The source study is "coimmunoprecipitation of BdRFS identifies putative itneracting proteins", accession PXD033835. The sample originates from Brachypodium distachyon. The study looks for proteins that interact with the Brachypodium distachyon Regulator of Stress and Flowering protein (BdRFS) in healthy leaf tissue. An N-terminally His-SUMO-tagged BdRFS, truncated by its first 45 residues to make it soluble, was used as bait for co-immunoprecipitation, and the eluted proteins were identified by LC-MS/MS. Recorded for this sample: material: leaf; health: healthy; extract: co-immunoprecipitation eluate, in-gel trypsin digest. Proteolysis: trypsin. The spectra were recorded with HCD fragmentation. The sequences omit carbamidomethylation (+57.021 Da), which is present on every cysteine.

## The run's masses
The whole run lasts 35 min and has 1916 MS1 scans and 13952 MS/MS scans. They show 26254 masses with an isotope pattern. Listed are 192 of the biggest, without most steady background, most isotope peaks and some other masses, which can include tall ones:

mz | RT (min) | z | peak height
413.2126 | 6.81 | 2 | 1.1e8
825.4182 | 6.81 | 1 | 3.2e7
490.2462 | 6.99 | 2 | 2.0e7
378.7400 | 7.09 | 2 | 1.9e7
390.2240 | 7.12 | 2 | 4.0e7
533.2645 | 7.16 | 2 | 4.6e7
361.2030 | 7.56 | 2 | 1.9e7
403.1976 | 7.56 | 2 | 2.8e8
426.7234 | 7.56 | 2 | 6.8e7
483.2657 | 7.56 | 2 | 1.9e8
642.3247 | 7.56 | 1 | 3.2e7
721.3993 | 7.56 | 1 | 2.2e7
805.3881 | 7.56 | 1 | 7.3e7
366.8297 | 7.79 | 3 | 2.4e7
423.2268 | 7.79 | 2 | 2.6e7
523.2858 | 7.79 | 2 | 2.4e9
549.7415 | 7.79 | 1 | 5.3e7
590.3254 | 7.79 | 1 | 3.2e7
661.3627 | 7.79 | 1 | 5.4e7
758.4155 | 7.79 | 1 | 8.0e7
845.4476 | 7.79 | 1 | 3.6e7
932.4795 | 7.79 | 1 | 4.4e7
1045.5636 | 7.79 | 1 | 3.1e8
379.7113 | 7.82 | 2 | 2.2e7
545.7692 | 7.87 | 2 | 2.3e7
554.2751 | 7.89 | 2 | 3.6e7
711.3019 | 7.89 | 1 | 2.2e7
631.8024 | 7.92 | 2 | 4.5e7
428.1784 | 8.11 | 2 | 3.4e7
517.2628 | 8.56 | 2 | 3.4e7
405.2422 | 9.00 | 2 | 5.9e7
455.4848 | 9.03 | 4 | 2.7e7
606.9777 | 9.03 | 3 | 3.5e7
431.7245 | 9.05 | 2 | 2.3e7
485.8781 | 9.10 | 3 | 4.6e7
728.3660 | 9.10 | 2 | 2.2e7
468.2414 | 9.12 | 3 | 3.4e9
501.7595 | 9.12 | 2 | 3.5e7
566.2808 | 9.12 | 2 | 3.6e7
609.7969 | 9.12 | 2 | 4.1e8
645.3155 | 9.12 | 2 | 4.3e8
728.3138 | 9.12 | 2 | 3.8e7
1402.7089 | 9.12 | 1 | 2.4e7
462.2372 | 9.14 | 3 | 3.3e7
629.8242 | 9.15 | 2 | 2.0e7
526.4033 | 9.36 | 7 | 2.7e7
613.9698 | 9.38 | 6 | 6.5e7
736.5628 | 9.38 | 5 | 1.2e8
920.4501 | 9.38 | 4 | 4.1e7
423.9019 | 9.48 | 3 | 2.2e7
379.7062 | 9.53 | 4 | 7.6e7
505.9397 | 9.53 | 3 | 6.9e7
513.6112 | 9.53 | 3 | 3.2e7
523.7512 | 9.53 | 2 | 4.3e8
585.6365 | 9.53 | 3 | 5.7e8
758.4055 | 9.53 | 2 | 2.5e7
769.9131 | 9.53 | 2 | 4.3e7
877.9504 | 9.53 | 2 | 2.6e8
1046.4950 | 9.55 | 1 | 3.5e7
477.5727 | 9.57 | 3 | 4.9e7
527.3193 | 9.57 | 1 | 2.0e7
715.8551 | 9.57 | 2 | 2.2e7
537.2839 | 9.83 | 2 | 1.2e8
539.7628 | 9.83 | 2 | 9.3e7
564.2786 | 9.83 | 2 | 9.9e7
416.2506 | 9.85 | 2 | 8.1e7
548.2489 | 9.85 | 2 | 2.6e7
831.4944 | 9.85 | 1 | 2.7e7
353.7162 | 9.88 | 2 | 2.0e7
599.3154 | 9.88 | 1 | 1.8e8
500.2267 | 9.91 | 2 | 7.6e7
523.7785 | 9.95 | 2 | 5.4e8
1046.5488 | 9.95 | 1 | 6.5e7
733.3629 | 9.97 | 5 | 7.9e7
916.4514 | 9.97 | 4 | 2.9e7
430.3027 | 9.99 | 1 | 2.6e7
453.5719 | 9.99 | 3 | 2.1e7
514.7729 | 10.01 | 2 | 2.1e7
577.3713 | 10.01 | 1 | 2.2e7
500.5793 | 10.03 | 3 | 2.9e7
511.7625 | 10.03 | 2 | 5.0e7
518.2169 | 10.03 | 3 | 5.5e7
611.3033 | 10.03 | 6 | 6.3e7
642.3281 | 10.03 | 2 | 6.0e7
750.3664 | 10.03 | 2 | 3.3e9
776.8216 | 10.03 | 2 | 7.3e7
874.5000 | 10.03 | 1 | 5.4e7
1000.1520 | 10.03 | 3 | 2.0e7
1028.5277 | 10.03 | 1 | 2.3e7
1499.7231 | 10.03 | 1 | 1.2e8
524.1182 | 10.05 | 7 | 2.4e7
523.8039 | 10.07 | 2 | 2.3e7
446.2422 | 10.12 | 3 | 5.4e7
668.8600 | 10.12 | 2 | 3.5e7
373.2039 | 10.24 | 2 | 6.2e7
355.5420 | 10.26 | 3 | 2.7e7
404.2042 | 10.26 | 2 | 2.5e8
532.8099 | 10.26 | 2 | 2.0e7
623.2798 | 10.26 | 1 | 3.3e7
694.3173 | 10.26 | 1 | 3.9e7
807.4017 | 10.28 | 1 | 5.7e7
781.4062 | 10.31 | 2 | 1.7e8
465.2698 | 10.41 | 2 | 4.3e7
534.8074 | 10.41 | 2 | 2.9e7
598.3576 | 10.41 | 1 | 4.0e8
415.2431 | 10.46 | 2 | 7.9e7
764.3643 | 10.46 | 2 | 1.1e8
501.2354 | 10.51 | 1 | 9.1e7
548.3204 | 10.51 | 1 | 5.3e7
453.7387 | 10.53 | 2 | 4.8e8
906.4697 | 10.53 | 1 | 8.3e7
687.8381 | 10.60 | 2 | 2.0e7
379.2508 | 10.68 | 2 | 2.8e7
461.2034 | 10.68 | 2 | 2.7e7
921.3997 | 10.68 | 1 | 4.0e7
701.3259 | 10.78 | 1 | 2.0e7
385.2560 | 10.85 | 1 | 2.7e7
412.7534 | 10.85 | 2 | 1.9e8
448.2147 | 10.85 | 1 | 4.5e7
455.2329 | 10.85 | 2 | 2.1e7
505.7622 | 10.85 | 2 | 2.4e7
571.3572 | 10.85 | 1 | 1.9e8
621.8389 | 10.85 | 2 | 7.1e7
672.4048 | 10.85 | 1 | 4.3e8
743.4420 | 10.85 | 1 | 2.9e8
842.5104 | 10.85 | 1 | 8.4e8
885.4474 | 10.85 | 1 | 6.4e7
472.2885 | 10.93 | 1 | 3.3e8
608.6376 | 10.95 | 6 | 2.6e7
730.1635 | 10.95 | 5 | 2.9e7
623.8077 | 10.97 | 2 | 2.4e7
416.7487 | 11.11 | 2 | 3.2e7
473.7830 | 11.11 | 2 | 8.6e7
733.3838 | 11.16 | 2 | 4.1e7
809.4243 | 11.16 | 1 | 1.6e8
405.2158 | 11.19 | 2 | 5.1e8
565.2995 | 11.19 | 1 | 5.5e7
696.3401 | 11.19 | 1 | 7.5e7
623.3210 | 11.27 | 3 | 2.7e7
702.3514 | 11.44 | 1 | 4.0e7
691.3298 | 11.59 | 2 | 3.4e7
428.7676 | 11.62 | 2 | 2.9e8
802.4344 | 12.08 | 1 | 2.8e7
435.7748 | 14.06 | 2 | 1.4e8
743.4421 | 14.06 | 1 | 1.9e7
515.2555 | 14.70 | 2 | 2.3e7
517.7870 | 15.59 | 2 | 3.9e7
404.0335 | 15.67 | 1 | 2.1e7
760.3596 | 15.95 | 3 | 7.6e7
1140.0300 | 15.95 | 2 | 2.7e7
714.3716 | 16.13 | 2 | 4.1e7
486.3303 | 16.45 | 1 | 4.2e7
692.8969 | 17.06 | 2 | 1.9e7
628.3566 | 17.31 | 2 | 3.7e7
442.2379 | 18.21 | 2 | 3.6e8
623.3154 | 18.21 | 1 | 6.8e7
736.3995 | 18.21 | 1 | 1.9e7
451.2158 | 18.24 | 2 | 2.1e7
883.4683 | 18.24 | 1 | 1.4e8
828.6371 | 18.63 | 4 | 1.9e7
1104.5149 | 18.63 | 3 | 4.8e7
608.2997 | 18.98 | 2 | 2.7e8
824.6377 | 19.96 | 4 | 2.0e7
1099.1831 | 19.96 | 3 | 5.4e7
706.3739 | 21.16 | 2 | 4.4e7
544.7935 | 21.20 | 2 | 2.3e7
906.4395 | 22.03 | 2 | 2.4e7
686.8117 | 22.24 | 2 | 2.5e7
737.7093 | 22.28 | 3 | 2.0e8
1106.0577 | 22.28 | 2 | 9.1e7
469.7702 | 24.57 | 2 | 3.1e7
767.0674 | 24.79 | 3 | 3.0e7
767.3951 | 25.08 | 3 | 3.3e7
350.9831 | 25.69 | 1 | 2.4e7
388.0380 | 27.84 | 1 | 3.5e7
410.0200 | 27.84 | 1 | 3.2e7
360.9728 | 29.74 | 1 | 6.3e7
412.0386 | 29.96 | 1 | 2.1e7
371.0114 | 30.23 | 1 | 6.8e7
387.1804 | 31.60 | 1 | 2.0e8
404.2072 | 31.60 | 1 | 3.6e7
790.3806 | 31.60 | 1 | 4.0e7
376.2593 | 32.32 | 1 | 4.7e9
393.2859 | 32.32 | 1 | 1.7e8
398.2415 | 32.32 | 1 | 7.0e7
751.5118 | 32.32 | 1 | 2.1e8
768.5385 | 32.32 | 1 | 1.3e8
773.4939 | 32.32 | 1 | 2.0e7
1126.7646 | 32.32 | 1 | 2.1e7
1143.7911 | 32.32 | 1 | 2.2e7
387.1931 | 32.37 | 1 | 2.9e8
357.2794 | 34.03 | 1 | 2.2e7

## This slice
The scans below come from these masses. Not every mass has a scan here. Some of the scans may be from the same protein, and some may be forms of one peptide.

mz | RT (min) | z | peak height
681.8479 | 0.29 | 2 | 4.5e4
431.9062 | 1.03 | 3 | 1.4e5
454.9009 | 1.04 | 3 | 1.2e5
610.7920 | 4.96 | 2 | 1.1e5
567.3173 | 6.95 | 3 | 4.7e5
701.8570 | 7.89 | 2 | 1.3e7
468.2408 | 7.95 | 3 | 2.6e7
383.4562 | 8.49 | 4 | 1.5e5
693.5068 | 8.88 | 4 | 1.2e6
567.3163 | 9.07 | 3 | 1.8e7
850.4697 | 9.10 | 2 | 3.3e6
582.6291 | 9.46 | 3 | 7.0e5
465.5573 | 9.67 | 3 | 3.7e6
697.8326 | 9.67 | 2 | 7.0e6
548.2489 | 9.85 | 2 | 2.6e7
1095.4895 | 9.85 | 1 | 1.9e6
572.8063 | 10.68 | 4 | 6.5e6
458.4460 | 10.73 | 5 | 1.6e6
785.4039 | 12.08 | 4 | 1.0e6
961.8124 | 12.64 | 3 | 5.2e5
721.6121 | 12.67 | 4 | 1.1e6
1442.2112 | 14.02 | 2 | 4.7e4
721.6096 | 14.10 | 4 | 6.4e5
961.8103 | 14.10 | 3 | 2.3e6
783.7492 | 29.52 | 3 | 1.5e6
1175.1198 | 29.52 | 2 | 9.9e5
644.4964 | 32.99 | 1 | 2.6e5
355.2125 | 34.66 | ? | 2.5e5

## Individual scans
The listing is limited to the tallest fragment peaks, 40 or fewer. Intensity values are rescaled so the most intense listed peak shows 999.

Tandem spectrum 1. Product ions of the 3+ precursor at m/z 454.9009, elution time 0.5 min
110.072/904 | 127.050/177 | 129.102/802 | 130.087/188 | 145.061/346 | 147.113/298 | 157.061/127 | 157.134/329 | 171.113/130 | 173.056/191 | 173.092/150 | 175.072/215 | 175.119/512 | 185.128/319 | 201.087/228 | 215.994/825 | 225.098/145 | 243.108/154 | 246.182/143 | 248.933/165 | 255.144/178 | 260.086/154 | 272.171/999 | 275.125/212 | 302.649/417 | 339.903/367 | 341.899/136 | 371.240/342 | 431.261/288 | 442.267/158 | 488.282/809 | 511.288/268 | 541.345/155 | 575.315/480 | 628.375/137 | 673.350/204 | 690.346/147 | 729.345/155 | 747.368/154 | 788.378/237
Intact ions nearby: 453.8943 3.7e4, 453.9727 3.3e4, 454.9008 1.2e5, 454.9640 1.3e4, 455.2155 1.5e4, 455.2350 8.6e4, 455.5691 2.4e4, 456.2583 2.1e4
Interpreted peaks: y1-H2O 129.102 | y1-NH3 130.087 | y1 147.113 | internal-GAN 243.108 | y2 246.182 | internal-SGD 260.086 | y4 431.261 | b4 442.267 | y5 488.282 | b5-H2O 511.288 | y6 575.315 | b7 673.350 | y7 690.346 | y8-H2O 729.345 | y8 747.368 | b8 788.378
ID: KLAESSGDSGANVK
Est. probability: 99%

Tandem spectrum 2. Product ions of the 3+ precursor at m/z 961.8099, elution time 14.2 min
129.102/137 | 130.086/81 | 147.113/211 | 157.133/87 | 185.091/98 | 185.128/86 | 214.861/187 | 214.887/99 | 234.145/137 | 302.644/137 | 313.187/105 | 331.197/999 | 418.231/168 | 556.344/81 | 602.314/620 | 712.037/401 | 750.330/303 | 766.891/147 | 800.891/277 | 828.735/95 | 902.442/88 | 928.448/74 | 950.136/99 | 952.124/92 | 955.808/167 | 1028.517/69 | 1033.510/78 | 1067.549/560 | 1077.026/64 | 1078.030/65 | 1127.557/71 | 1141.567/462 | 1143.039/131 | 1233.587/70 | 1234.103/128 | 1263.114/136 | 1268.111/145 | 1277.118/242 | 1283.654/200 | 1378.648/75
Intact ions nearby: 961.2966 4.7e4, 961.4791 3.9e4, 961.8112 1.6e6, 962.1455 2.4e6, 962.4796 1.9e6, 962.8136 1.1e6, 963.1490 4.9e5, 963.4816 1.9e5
Interpreted peaks: y1-H2O 129.102 | y1-NH3 130.086 | y1 147.113 | a2 157.133 | internal-SP 185.091 | b2 185.128 | y2 234.145 | y3-H2O 313.187 | y3 331.197 | y4 418.231 | y6 602.314 | b7 750.330 | b15 2+ 800.891 | b18 2+ 928.448 | precursor-H2O 3+ 955.808 | y10 1028.517 | b20 2+ 1033.510 | y21 2+ 1067.549 | b21 2+ 1077.026 | b22 2+ 1141.567 | b24 2+ 1233.587 | b25-H2O 2+ 1268.111 | b25 2+ 1277.118 | y13 1283.654
ID: IASESFDGPRPARSEPASPISEPSSPSK
Est. probability: 90%

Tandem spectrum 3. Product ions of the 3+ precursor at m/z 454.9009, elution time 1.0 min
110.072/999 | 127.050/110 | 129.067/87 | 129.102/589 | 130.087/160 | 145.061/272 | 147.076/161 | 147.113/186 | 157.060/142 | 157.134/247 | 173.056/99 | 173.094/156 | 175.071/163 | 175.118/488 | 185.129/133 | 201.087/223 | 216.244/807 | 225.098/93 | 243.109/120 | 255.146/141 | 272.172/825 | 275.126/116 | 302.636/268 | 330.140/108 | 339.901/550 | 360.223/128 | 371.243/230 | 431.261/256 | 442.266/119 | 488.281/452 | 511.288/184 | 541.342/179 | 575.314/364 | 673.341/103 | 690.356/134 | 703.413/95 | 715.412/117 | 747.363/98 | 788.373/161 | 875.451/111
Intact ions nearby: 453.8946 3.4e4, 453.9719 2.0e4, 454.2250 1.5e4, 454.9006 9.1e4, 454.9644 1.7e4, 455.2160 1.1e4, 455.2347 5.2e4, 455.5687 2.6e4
Same precursor as scan 1. Shared peaks include that scan's b4, b8, y1, y4, y5, y6 and y8.
Interpreted peaks: y1-H2O 129.102 | y1-NH3 130.087 | y1 147.113 | internal-GAN 243.109 | internal-SGAN 330.140 | y3 360.223 | y4 431.261 | b4 442.266 | y5 488.281 | b5-H2O 511.288 | y6 575.314 | y8 747.363 | b8 788.373
ID: KLAESSGDSGANVK
Est. probability: 99%

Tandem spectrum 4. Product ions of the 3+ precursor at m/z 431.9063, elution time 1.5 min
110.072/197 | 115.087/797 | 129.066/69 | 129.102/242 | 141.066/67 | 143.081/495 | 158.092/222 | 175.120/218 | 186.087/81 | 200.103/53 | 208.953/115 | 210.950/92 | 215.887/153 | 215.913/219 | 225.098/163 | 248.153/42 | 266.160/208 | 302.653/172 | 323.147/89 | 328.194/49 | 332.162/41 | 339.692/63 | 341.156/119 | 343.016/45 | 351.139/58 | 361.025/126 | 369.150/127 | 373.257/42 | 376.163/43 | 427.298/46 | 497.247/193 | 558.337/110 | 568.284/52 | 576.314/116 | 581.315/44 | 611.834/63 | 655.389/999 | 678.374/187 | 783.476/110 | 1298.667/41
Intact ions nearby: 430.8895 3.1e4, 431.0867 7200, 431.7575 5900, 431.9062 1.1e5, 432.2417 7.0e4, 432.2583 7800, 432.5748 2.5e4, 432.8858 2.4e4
Interpreted peaks: imm H 110.072 | a2 115.087 | internal-AG 129.066 | b2 143.081 | y1-NH3 158.092 | y1 175.120 | internal-GGA 186.087 | b3 200.103 | internal-SH 225.098 | internal-HK 266.160 | y7 2+ 328.194 | internal-GSSH 369.150 | y3 373.257 | y6 558.337 | y12 2+ 576.314 | y13 2+ 611.834 | y7 655.389 | y8 783.476
ID: AAGSSHKPGGAVVR
Est. probability: 99%

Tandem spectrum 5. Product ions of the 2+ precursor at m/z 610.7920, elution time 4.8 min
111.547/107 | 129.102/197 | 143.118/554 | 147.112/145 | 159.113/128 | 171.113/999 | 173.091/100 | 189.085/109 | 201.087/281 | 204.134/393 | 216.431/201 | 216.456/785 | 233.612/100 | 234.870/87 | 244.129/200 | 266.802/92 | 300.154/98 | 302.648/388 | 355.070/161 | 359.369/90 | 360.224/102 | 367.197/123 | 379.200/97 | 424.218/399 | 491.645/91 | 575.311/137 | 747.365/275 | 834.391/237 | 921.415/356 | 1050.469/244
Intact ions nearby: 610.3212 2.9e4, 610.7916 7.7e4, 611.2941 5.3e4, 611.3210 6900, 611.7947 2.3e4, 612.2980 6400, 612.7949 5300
Interpreted peaks: y1-H2O 129.102 | a2 143.118 | y1 147.112 | b2 171.113 | internal-AE-CO 173.091 | internal-AE 201.087 | b3 300.154 | y3 360.224 | y6 575.311 | y8 747.365 | y9 834.391 | y10 921.415 | y11 1050.469
ID: VAESSGDSGANVK
Est. probability: 99%

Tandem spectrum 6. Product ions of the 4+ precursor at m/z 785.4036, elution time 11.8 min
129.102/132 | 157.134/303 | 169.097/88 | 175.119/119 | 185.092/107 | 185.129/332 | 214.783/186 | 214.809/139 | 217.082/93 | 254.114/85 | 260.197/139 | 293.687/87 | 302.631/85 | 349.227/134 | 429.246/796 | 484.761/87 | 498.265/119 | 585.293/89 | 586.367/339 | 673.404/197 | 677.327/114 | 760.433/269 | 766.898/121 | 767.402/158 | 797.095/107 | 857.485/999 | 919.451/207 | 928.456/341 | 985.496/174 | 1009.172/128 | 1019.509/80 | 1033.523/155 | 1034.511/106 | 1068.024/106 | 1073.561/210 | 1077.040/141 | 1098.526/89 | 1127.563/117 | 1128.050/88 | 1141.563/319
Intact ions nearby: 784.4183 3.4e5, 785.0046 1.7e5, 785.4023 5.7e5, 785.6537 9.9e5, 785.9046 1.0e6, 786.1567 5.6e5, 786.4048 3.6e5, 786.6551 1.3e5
Compared with scan 2, the neutral mass is about 255.18 Da heavier. The peaks in common include scan 2's b2, b18 2+, b20 2+, b21 2+ and b22 2+. Shifted by that mass: that scan's y3 to 586.367 (y5 here), y4 to 673.404 (y6 here), y6 to 857.485 (y8 here).
Interpreted peaks: a2 157.134 | internal-PA 169.097 | y1 175.119 | internal-SP 185.092 | b2 185.129 | internal-SE 217.082 | y5 2+ 293.687 | y8 2+ 429.246 | y9-H2O 2+ 484.761 | y5 586.367 | y6 673.404 | y7 760.433 | y23 3+ 797.095 | y8 857.485 | b18-H2O 2+ 919.451 | b18 2+ 928.456 | y28 3+ 985.496 | y29 3+ 1009.172 | b20 2+ 1033.523 | b21-H2O 2+ 1068.024 | y10 1073.561 | b21 2+ 1077.040 | b22 2+ 1141.563
ID: IASESFDGPRPARSEPASPISEPSSPSKVR
Est. probability: 90%

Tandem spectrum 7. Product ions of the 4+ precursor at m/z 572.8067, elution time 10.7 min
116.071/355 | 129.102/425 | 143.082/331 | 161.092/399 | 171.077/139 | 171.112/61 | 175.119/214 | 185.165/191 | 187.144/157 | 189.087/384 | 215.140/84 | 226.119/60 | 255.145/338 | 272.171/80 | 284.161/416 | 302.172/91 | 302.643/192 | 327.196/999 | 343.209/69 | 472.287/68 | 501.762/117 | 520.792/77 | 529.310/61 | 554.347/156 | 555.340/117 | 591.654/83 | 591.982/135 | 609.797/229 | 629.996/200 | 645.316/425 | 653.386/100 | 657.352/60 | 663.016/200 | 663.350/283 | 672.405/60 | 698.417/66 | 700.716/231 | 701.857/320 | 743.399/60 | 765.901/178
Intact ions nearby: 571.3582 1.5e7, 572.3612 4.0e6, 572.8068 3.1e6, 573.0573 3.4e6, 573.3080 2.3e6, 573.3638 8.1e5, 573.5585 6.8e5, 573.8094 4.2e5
Interpreted peaks: a2 161.092 | b2-H2O 171.077 | y1 175.119 | internal-TL-CO 187.144 | b2 189.087 | internal-TL 215.140 | b3-H2O 284.161 | b3 302.172 | y6 2+ 327.196 | y3 343.209 | y9 2+ 501.762 | y16 3+ 591.654 | y11 2+ 609.797 | y17 3+ 629.996 | y12 2+ 645.316 | y6 653.386 | y18 3+ 663.016 | y18 3+ isotope 663.350 | y19 3+ 700.716 | y13 2+ 701.857 | y14 2+ 765.901
ID: STLVDNKKIASESFDGPRPAR
Est. probability: 99%

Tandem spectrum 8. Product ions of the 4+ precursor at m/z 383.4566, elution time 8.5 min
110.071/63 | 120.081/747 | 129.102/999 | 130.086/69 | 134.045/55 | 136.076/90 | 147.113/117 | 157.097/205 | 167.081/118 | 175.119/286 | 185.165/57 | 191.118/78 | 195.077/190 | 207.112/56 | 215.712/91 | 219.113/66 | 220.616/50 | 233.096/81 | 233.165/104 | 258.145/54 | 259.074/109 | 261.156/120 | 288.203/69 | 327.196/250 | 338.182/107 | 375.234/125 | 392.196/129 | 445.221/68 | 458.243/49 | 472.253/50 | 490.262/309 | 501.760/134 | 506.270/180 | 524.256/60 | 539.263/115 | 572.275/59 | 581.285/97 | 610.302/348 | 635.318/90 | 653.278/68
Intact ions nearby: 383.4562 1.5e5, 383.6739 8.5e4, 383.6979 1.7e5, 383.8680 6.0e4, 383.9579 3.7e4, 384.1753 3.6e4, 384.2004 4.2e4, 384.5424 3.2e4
Against scan 7, this peptide measures about 757.40 Da lighter. The peaks in common include that scan's y1, y6 2+ and y9 2+.
Interpreted peaks: imm F 120.081 | y1 175.119 | y6 2+ 327.196 | y8 2+ 458.243 | y9 2+ 501.760
ID: KIASESFDGPRPAR
Est. probability: 90%

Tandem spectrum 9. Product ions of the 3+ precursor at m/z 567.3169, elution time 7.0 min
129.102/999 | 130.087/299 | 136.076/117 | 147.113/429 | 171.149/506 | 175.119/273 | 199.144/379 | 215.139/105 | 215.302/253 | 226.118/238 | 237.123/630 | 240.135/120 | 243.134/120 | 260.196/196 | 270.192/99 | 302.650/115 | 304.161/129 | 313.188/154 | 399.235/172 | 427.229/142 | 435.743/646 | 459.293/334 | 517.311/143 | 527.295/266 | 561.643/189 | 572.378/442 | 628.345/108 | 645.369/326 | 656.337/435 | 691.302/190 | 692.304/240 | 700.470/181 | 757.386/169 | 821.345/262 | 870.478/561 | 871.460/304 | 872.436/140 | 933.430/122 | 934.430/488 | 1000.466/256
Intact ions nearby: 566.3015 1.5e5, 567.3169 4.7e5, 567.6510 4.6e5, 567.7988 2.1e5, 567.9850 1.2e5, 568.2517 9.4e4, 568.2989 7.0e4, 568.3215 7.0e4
Interpreted peaks: y1-H2O 129.102 | y1-NH3 130.087 | y1 147.113 | y2 260.196 | b2 270.192 | internal-IAQ 313.188 | b3 399.235 | y4 459.293 | b4 527.295 | precursor-NH3 3+ 561.643 | y5 572.378 | a5 628.345 | b5 656.337 | y6 700.470 | b6 757.386 | b8 1000.466
ID: RLEQETNEKIAQLK
Est. probability: 99%

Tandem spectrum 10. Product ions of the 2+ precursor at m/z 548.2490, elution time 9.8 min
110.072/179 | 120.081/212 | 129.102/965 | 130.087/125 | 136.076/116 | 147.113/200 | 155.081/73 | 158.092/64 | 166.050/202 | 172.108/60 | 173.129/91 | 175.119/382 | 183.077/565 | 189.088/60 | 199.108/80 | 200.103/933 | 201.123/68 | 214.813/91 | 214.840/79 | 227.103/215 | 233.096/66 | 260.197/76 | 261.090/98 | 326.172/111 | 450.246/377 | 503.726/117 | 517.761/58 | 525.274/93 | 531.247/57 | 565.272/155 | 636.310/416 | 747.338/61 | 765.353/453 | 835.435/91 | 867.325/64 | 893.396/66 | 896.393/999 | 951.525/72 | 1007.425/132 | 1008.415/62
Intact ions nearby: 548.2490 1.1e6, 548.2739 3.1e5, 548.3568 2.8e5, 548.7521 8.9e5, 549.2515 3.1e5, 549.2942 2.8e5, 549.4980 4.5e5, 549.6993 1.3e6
Interpreted peaks: imm F 120.081 | y1-NH3 158.092 | a2 172.108 | y1 175.119 | b2-NH3 183.077 | b2 200.103 | internal-ME-CO 233.096 | internal-ME 261.090 | y3 450.246 | y8-H2O 2+ 503.726 | y4 565.272 | y5 636.310 | y6-H2O 747.338 | y6 765.353 | y7 896.393 | y8-NH3 1007.425
ID: AQMEADFQR
Est. probability: 99%

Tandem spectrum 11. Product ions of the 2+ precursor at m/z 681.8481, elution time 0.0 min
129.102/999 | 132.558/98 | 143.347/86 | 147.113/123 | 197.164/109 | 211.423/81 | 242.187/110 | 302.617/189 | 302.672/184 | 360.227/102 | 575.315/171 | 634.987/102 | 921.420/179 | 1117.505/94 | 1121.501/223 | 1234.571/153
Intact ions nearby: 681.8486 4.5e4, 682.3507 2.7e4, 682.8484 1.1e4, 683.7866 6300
The same neutral mass as scan 3, at another charge. Shared peaks include scan 3's y1, y3 and y6.
Interpreted peaks: y1-H2O 129.102 | y1 147.113 | b2 242.187 | y3 360.227 | y6 575.315 | y10 921.420 | b12 1117.505 | y12 1121.501 | y13 1234.571
ID: KLAESSGDSGANVK
Est. probability: 99%

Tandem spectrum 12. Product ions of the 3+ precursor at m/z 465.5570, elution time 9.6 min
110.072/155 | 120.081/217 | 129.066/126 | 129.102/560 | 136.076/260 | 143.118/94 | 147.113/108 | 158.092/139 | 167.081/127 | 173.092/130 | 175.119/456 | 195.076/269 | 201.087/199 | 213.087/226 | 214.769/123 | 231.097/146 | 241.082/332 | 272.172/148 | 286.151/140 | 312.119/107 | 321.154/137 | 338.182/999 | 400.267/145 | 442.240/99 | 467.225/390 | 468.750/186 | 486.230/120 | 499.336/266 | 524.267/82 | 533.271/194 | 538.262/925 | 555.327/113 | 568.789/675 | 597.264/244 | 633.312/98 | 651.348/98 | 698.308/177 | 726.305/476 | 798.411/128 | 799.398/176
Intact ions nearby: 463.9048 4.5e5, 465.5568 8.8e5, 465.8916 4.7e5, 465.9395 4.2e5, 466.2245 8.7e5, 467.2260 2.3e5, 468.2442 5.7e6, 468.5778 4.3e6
Interpreted peaks: imm Y 136.076 | y1-NH3 158.092 | internal-EA-CO 173.092 | y1 175.119 | internal-EA 201.087 | a2 231.097 | b2-H2O 241.082 | internal-ER 286.151 | b3-H2O 312.119 | y2-NH3 321.154 | y2 338.182 | y3 467.225 | y7 2+ 468.750 | internal-EAER 486.230 | y8-H2O 2+ 524.267 | y8 2+ 533.271 | y4 538.262 | y9 2+ 568.789 | b5-H2O 597.264 | y10 2+ 633.312 | y5 651.348 | b6-H2O 726.305
ID: EEAEREIAEYR
Est. probability: 99%

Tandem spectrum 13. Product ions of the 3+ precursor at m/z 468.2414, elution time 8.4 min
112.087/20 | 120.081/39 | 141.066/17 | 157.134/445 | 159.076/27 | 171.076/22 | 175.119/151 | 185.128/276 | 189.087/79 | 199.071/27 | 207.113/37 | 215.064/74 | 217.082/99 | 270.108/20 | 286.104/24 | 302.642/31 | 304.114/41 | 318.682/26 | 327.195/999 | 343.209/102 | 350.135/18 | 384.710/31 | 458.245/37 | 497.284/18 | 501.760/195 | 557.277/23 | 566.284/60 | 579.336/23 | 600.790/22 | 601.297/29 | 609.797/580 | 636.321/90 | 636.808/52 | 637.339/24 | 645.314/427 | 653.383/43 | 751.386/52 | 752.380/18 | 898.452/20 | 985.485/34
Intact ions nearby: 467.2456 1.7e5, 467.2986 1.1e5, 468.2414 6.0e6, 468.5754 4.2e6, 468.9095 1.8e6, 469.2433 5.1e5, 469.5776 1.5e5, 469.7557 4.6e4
Relative to scan 8, the neutral mass is about 128.09 Da lighter. Shared peaks include scan 8's y1, y6 2+, y8 2+ and y9 2+.
Interpreted peaks: imm R-NH3 112.087 | imm F 120.081 | internal-AS-H2O 141.066 | a2 157.134 | internal-AS 159.076 | y1 175.119 | b2 185.128 | internal-SE-CO 189.087 | internal-SE-H2O 199.071 | internal-SE 217.082 | internal-DGP 270.108 | internal-SES-H2O 286.104 | internal-SES 304.114 | y6-NH3 2+ 318.682 | y6 2+ 327.195 | y3 343.209 | internal-SFD 350.135 | y7 2+ 384.710 | y8 2+ 458.245 | y9 2+ 501.760 | y10-H2O 2+ 557.277 | y10 2+ 566.284 | y5-NH3 579.336 | y11-H2O 2+ 600.790 | y11-H2O 2+ isotope 601.297 | y11 2+ 609.797 | y12-NH3 2+ 636.808 | y12 2+ 645.314 | y6 653.383 | y7-NH3 751.386 | y8-NH3 898.452 | y9-NH3 985.485
ID: IASESFDGPRPAR
Est. probability: 99%

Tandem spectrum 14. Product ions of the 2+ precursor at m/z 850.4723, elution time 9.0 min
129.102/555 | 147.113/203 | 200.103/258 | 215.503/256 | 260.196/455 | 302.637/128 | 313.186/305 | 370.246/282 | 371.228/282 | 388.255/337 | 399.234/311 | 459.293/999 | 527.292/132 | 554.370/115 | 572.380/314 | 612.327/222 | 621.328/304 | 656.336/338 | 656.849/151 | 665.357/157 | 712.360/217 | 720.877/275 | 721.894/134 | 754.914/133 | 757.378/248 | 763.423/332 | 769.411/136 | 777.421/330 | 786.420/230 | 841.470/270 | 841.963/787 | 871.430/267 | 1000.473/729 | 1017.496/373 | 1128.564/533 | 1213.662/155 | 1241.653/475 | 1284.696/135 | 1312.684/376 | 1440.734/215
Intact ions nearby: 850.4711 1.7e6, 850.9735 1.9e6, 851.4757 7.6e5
Same neutral mass as scan 9, at another charge, but 2 min later. Recurring here: that scan's b4, b5, b6, b8, y1, y2, y4 and y5.
Interpreted peaks: y1-H2O 129.102 | y1 147.113 | internal-AQ 200.103 | y2 260.196 | internal-IAQ 313.186 | y3-H2O 370.246 | y3-NH3 371.228 | y3 388.255 | b3 399.234 | y4 459.293 | b4 527.292 | y5 572.380 | b10-H2O 2+ 612.327 | b10 2+ 621.328 | b5 656.336 | b11 2+ 656.849 | b12-NH3 2+ 712.360 | b12 2+ 720.877 | b6 757.378 | y13-H2O 2+ 763.423 | b13 2+ 777.421 | precursor-H2O 2+ 841.470 | precursor-NH3 2+ 841.963 | b7 871.430 | b8 1000.473 | b9 1128.564 | a10 1213.662 | b10 1241.653 | y11-NH3 1284.696 | b11 1312.684 | b12 1440.734
ID: RLEQETNEKIAQLK
Est. probability: 99%

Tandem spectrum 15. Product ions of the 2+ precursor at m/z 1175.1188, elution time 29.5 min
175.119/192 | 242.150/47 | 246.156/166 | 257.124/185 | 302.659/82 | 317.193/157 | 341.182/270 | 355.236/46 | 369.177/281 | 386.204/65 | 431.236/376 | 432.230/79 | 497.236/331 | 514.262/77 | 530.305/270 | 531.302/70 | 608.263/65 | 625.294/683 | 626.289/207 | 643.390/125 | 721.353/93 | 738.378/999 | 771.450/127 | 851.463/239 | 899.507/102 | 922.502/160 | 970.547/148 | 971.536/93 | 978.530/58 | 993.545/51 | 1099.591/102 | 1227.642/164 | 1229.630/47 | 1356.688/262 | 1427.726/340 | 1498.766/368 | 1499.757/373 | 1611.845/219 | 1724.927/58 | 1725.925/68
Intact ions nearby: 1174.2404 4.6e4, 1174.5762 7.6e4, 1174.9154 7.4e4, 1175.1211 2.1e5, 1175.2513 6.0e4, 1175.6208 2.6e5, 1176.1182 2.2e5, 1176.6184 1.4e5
Interpreted peaks: y1 175.119 | internal-IQ 242.150 | y2 246.156 | internal-QQ 257.124 | y3 317.193 | a4 341.182 | internal-QLL 355.236 | b4 369.177 | internal-SGIQ 386.204 | y4 431.236 | b5 497.236 | y5 530.305 | b6-NH3 608.263 | b6 625.294 | y6 643.390 | b7-NH3 721.353 | b7 738.378 | y7 771.450 | b8 851.463 | y8 899.507 | b9 922.502 | y9 970.547 | b10 993.545 | y10 1099.591 | y11 1227.642 | y12 1356.688 | y13 1427.726 | y14 1498.766 | y14 isotope 1499.757 | y15 1611.845 | y16 1724.927 | y16 isotope 1725.925
ID: [-17.0265]-QSGIQQLLAAEQEAQQIVNAAR
Est. probability: 99%

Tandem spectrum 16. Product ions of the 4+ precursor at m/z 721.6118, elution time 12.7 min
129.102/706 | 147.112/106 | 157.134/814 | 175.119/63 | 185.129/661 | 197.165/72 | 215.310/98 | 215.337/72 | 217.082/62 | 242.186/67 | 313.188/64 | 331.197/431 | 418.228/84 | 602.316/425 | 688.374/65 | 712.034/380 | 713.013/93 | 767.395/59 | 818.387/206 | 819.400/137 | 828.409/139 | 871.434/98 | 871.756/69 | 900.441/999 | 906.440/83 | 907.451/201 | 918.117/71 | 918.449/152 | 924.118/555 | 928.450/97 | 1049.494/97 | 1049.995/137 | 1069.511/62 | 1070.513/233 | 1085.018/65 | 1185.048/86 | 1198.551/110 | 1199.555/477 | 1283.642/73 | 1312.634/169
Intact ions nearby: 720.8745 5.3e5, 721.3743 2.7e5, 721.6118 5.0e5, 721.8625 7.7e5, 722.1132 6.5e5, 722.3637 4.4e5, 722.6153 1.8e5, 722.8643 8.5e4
The same neutral mass as scan 2, in a different charge state, but 2 min earlier. Shared peaks include that scan's b2, b18 2+, y1, y3, y4, y6 and y13.
Interpreted peaks: y1-H2O 129.102 | y1 147.112 | a2 157.134 | b2 185.129 | internal-SE 217.082 | y3-H2O 313.188 | y3 331.197 | y4 418.228 | y6 602.316 | y21 3+ 712.034 | y8 818.387 | y16-H2O 2+ 819.400 | y16 2+ 828.409 | y25 3+ 871.434 | y26 3+ 900.441 | y27 3+ 924.118 | b18 2+ 928.450 | y13 1283.642
ID: IASESFDGPRPARSEPASPISEPSSPSK
Est. probability: 90%
Another precursor seems to contribute: KIEYSMQLNASR [z=2] - y1 175.119 | b2 242.186 | y6 688.374 | y8 906.440 | y9 1069.511 | y10 1198.551

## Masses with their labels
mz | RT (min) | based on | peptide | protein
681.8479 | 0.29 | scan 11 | KLAESSGDSGANVK | a variant or close relative of V-type proton ATPase subunit G (I1HGW3)
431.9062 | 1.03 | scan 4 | AAGSSHKPGGAVVR | Uncharacterized protein (I1IQE0)
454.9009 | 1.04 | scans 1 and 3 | KLAESSGDSGANVK | a variant or close relative of V-type proton ATPase subunit G (I1HGW3)
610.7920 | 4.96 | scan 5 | VAESSGDSGANVK | V-type proton ATPase subunit G (I1HGW3)
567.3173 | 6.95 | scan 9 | RLEQETNEKIAQLK | V-type proton ATPase subunit G (I1HGW3)
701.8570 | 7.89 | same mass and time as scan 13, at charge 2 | IASESFDGPRPAR | Uncharacterized protein (I1IQE0)
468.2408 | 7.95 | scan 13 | IASESFDGPRPAR | Uncharacterized protein (I1IQE0)
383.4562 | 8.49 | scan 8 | KIASESFDGPRPAR | Uncharacterized protein (I1IQE0)
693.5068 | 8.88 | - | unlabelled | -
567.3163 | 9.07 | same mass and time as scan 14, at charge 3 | RLEQETNEKIAQLK | V-type proton ATPase subunit G (I1HGW3)
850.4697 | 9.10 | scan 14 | RLEQETNEKIAQLK | V-type proton ATPase subunit G (I1HGW3)
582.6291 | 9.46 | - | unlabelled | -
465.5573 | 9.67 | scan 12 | EEAEREIAEYR | V-type proton ATPase subunit G (I1HGW3)
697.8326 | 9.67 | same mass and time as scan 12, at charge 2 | EEAEREIAEYR | V-type proton ATPase subunit G (I1HGW3)
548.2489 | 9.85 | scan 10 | AQMEADFQR | a variant or close relative of V-type proton ATPase subunit G (I1HGW3)
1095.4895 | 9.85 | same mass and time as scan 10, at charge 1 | AQMEADFQR | a variant or close relative of V-type proton ATPase subunit G (I1HGW3)
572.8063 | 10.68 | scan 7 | STLVDNKKIASESFDGPRPAR | Uncharacterized protein (I1IQE0)
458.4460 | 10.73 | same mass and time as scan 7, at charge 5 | STLVDNKKIASESFDGPRPAR | Uncharacterized protein (I1IQE0)
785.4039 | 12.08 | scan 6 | IASESFDGPRPARSEPASPISEPSSPSKVR | Uncharacterized protein (I1IQE0)
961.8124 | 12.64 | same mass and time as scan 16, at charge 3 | IASESFDGPRPARSEPASPISEPSSPSK | Uncharacterized protein (I1IQE0)
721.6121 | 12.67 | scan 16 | IASESFDGPRPARSEPASPISEPSSPSK | Uncharacterized protein (I1IQE0)
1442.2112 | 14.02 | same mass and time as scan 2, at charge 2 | IASESFDGPRPARSEPASPISEPSSPSK | Uncharacterized protein (I1IQE0)
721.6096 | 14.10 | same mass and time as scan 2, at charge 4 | IASESFDGPRPARSEPASPISEPSSPSK | Uncharacterized protein (I1IQE0)
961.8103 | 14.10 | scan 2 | IASESFDGPRPARSEPASPISEPSSPSK | Uncharacterized protein (I1IQE0)
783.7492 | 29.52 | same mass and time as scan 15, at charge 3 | [-17.0265]-QSGIQQLLAAEQEAQQIVNAAR | V-type proton ATPase subunit G (I1HGW3)
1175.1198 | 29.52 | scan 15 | [-17.0265]-QSGIQQLLAAEQEAQQIVNAAR | V-type proton ATPase subunit G (I1HGW3)
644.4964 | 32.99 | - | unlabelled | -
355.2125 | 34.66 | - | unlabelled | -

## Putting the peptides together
- Scans 1, 3, 5, 9, 10, 11, 12, 14 and 15: 6 peptides of V-type proton ATPase subunit G (LOC100843047, I1HGW3) or of its close relatives.
- Scans 2, 4, 6, 7, 8, 13 and 16: 6 peptides of Uncharacterized protein (LOC100827723, I1IQE0). These scans cover residues 49-100 of its 221 residues.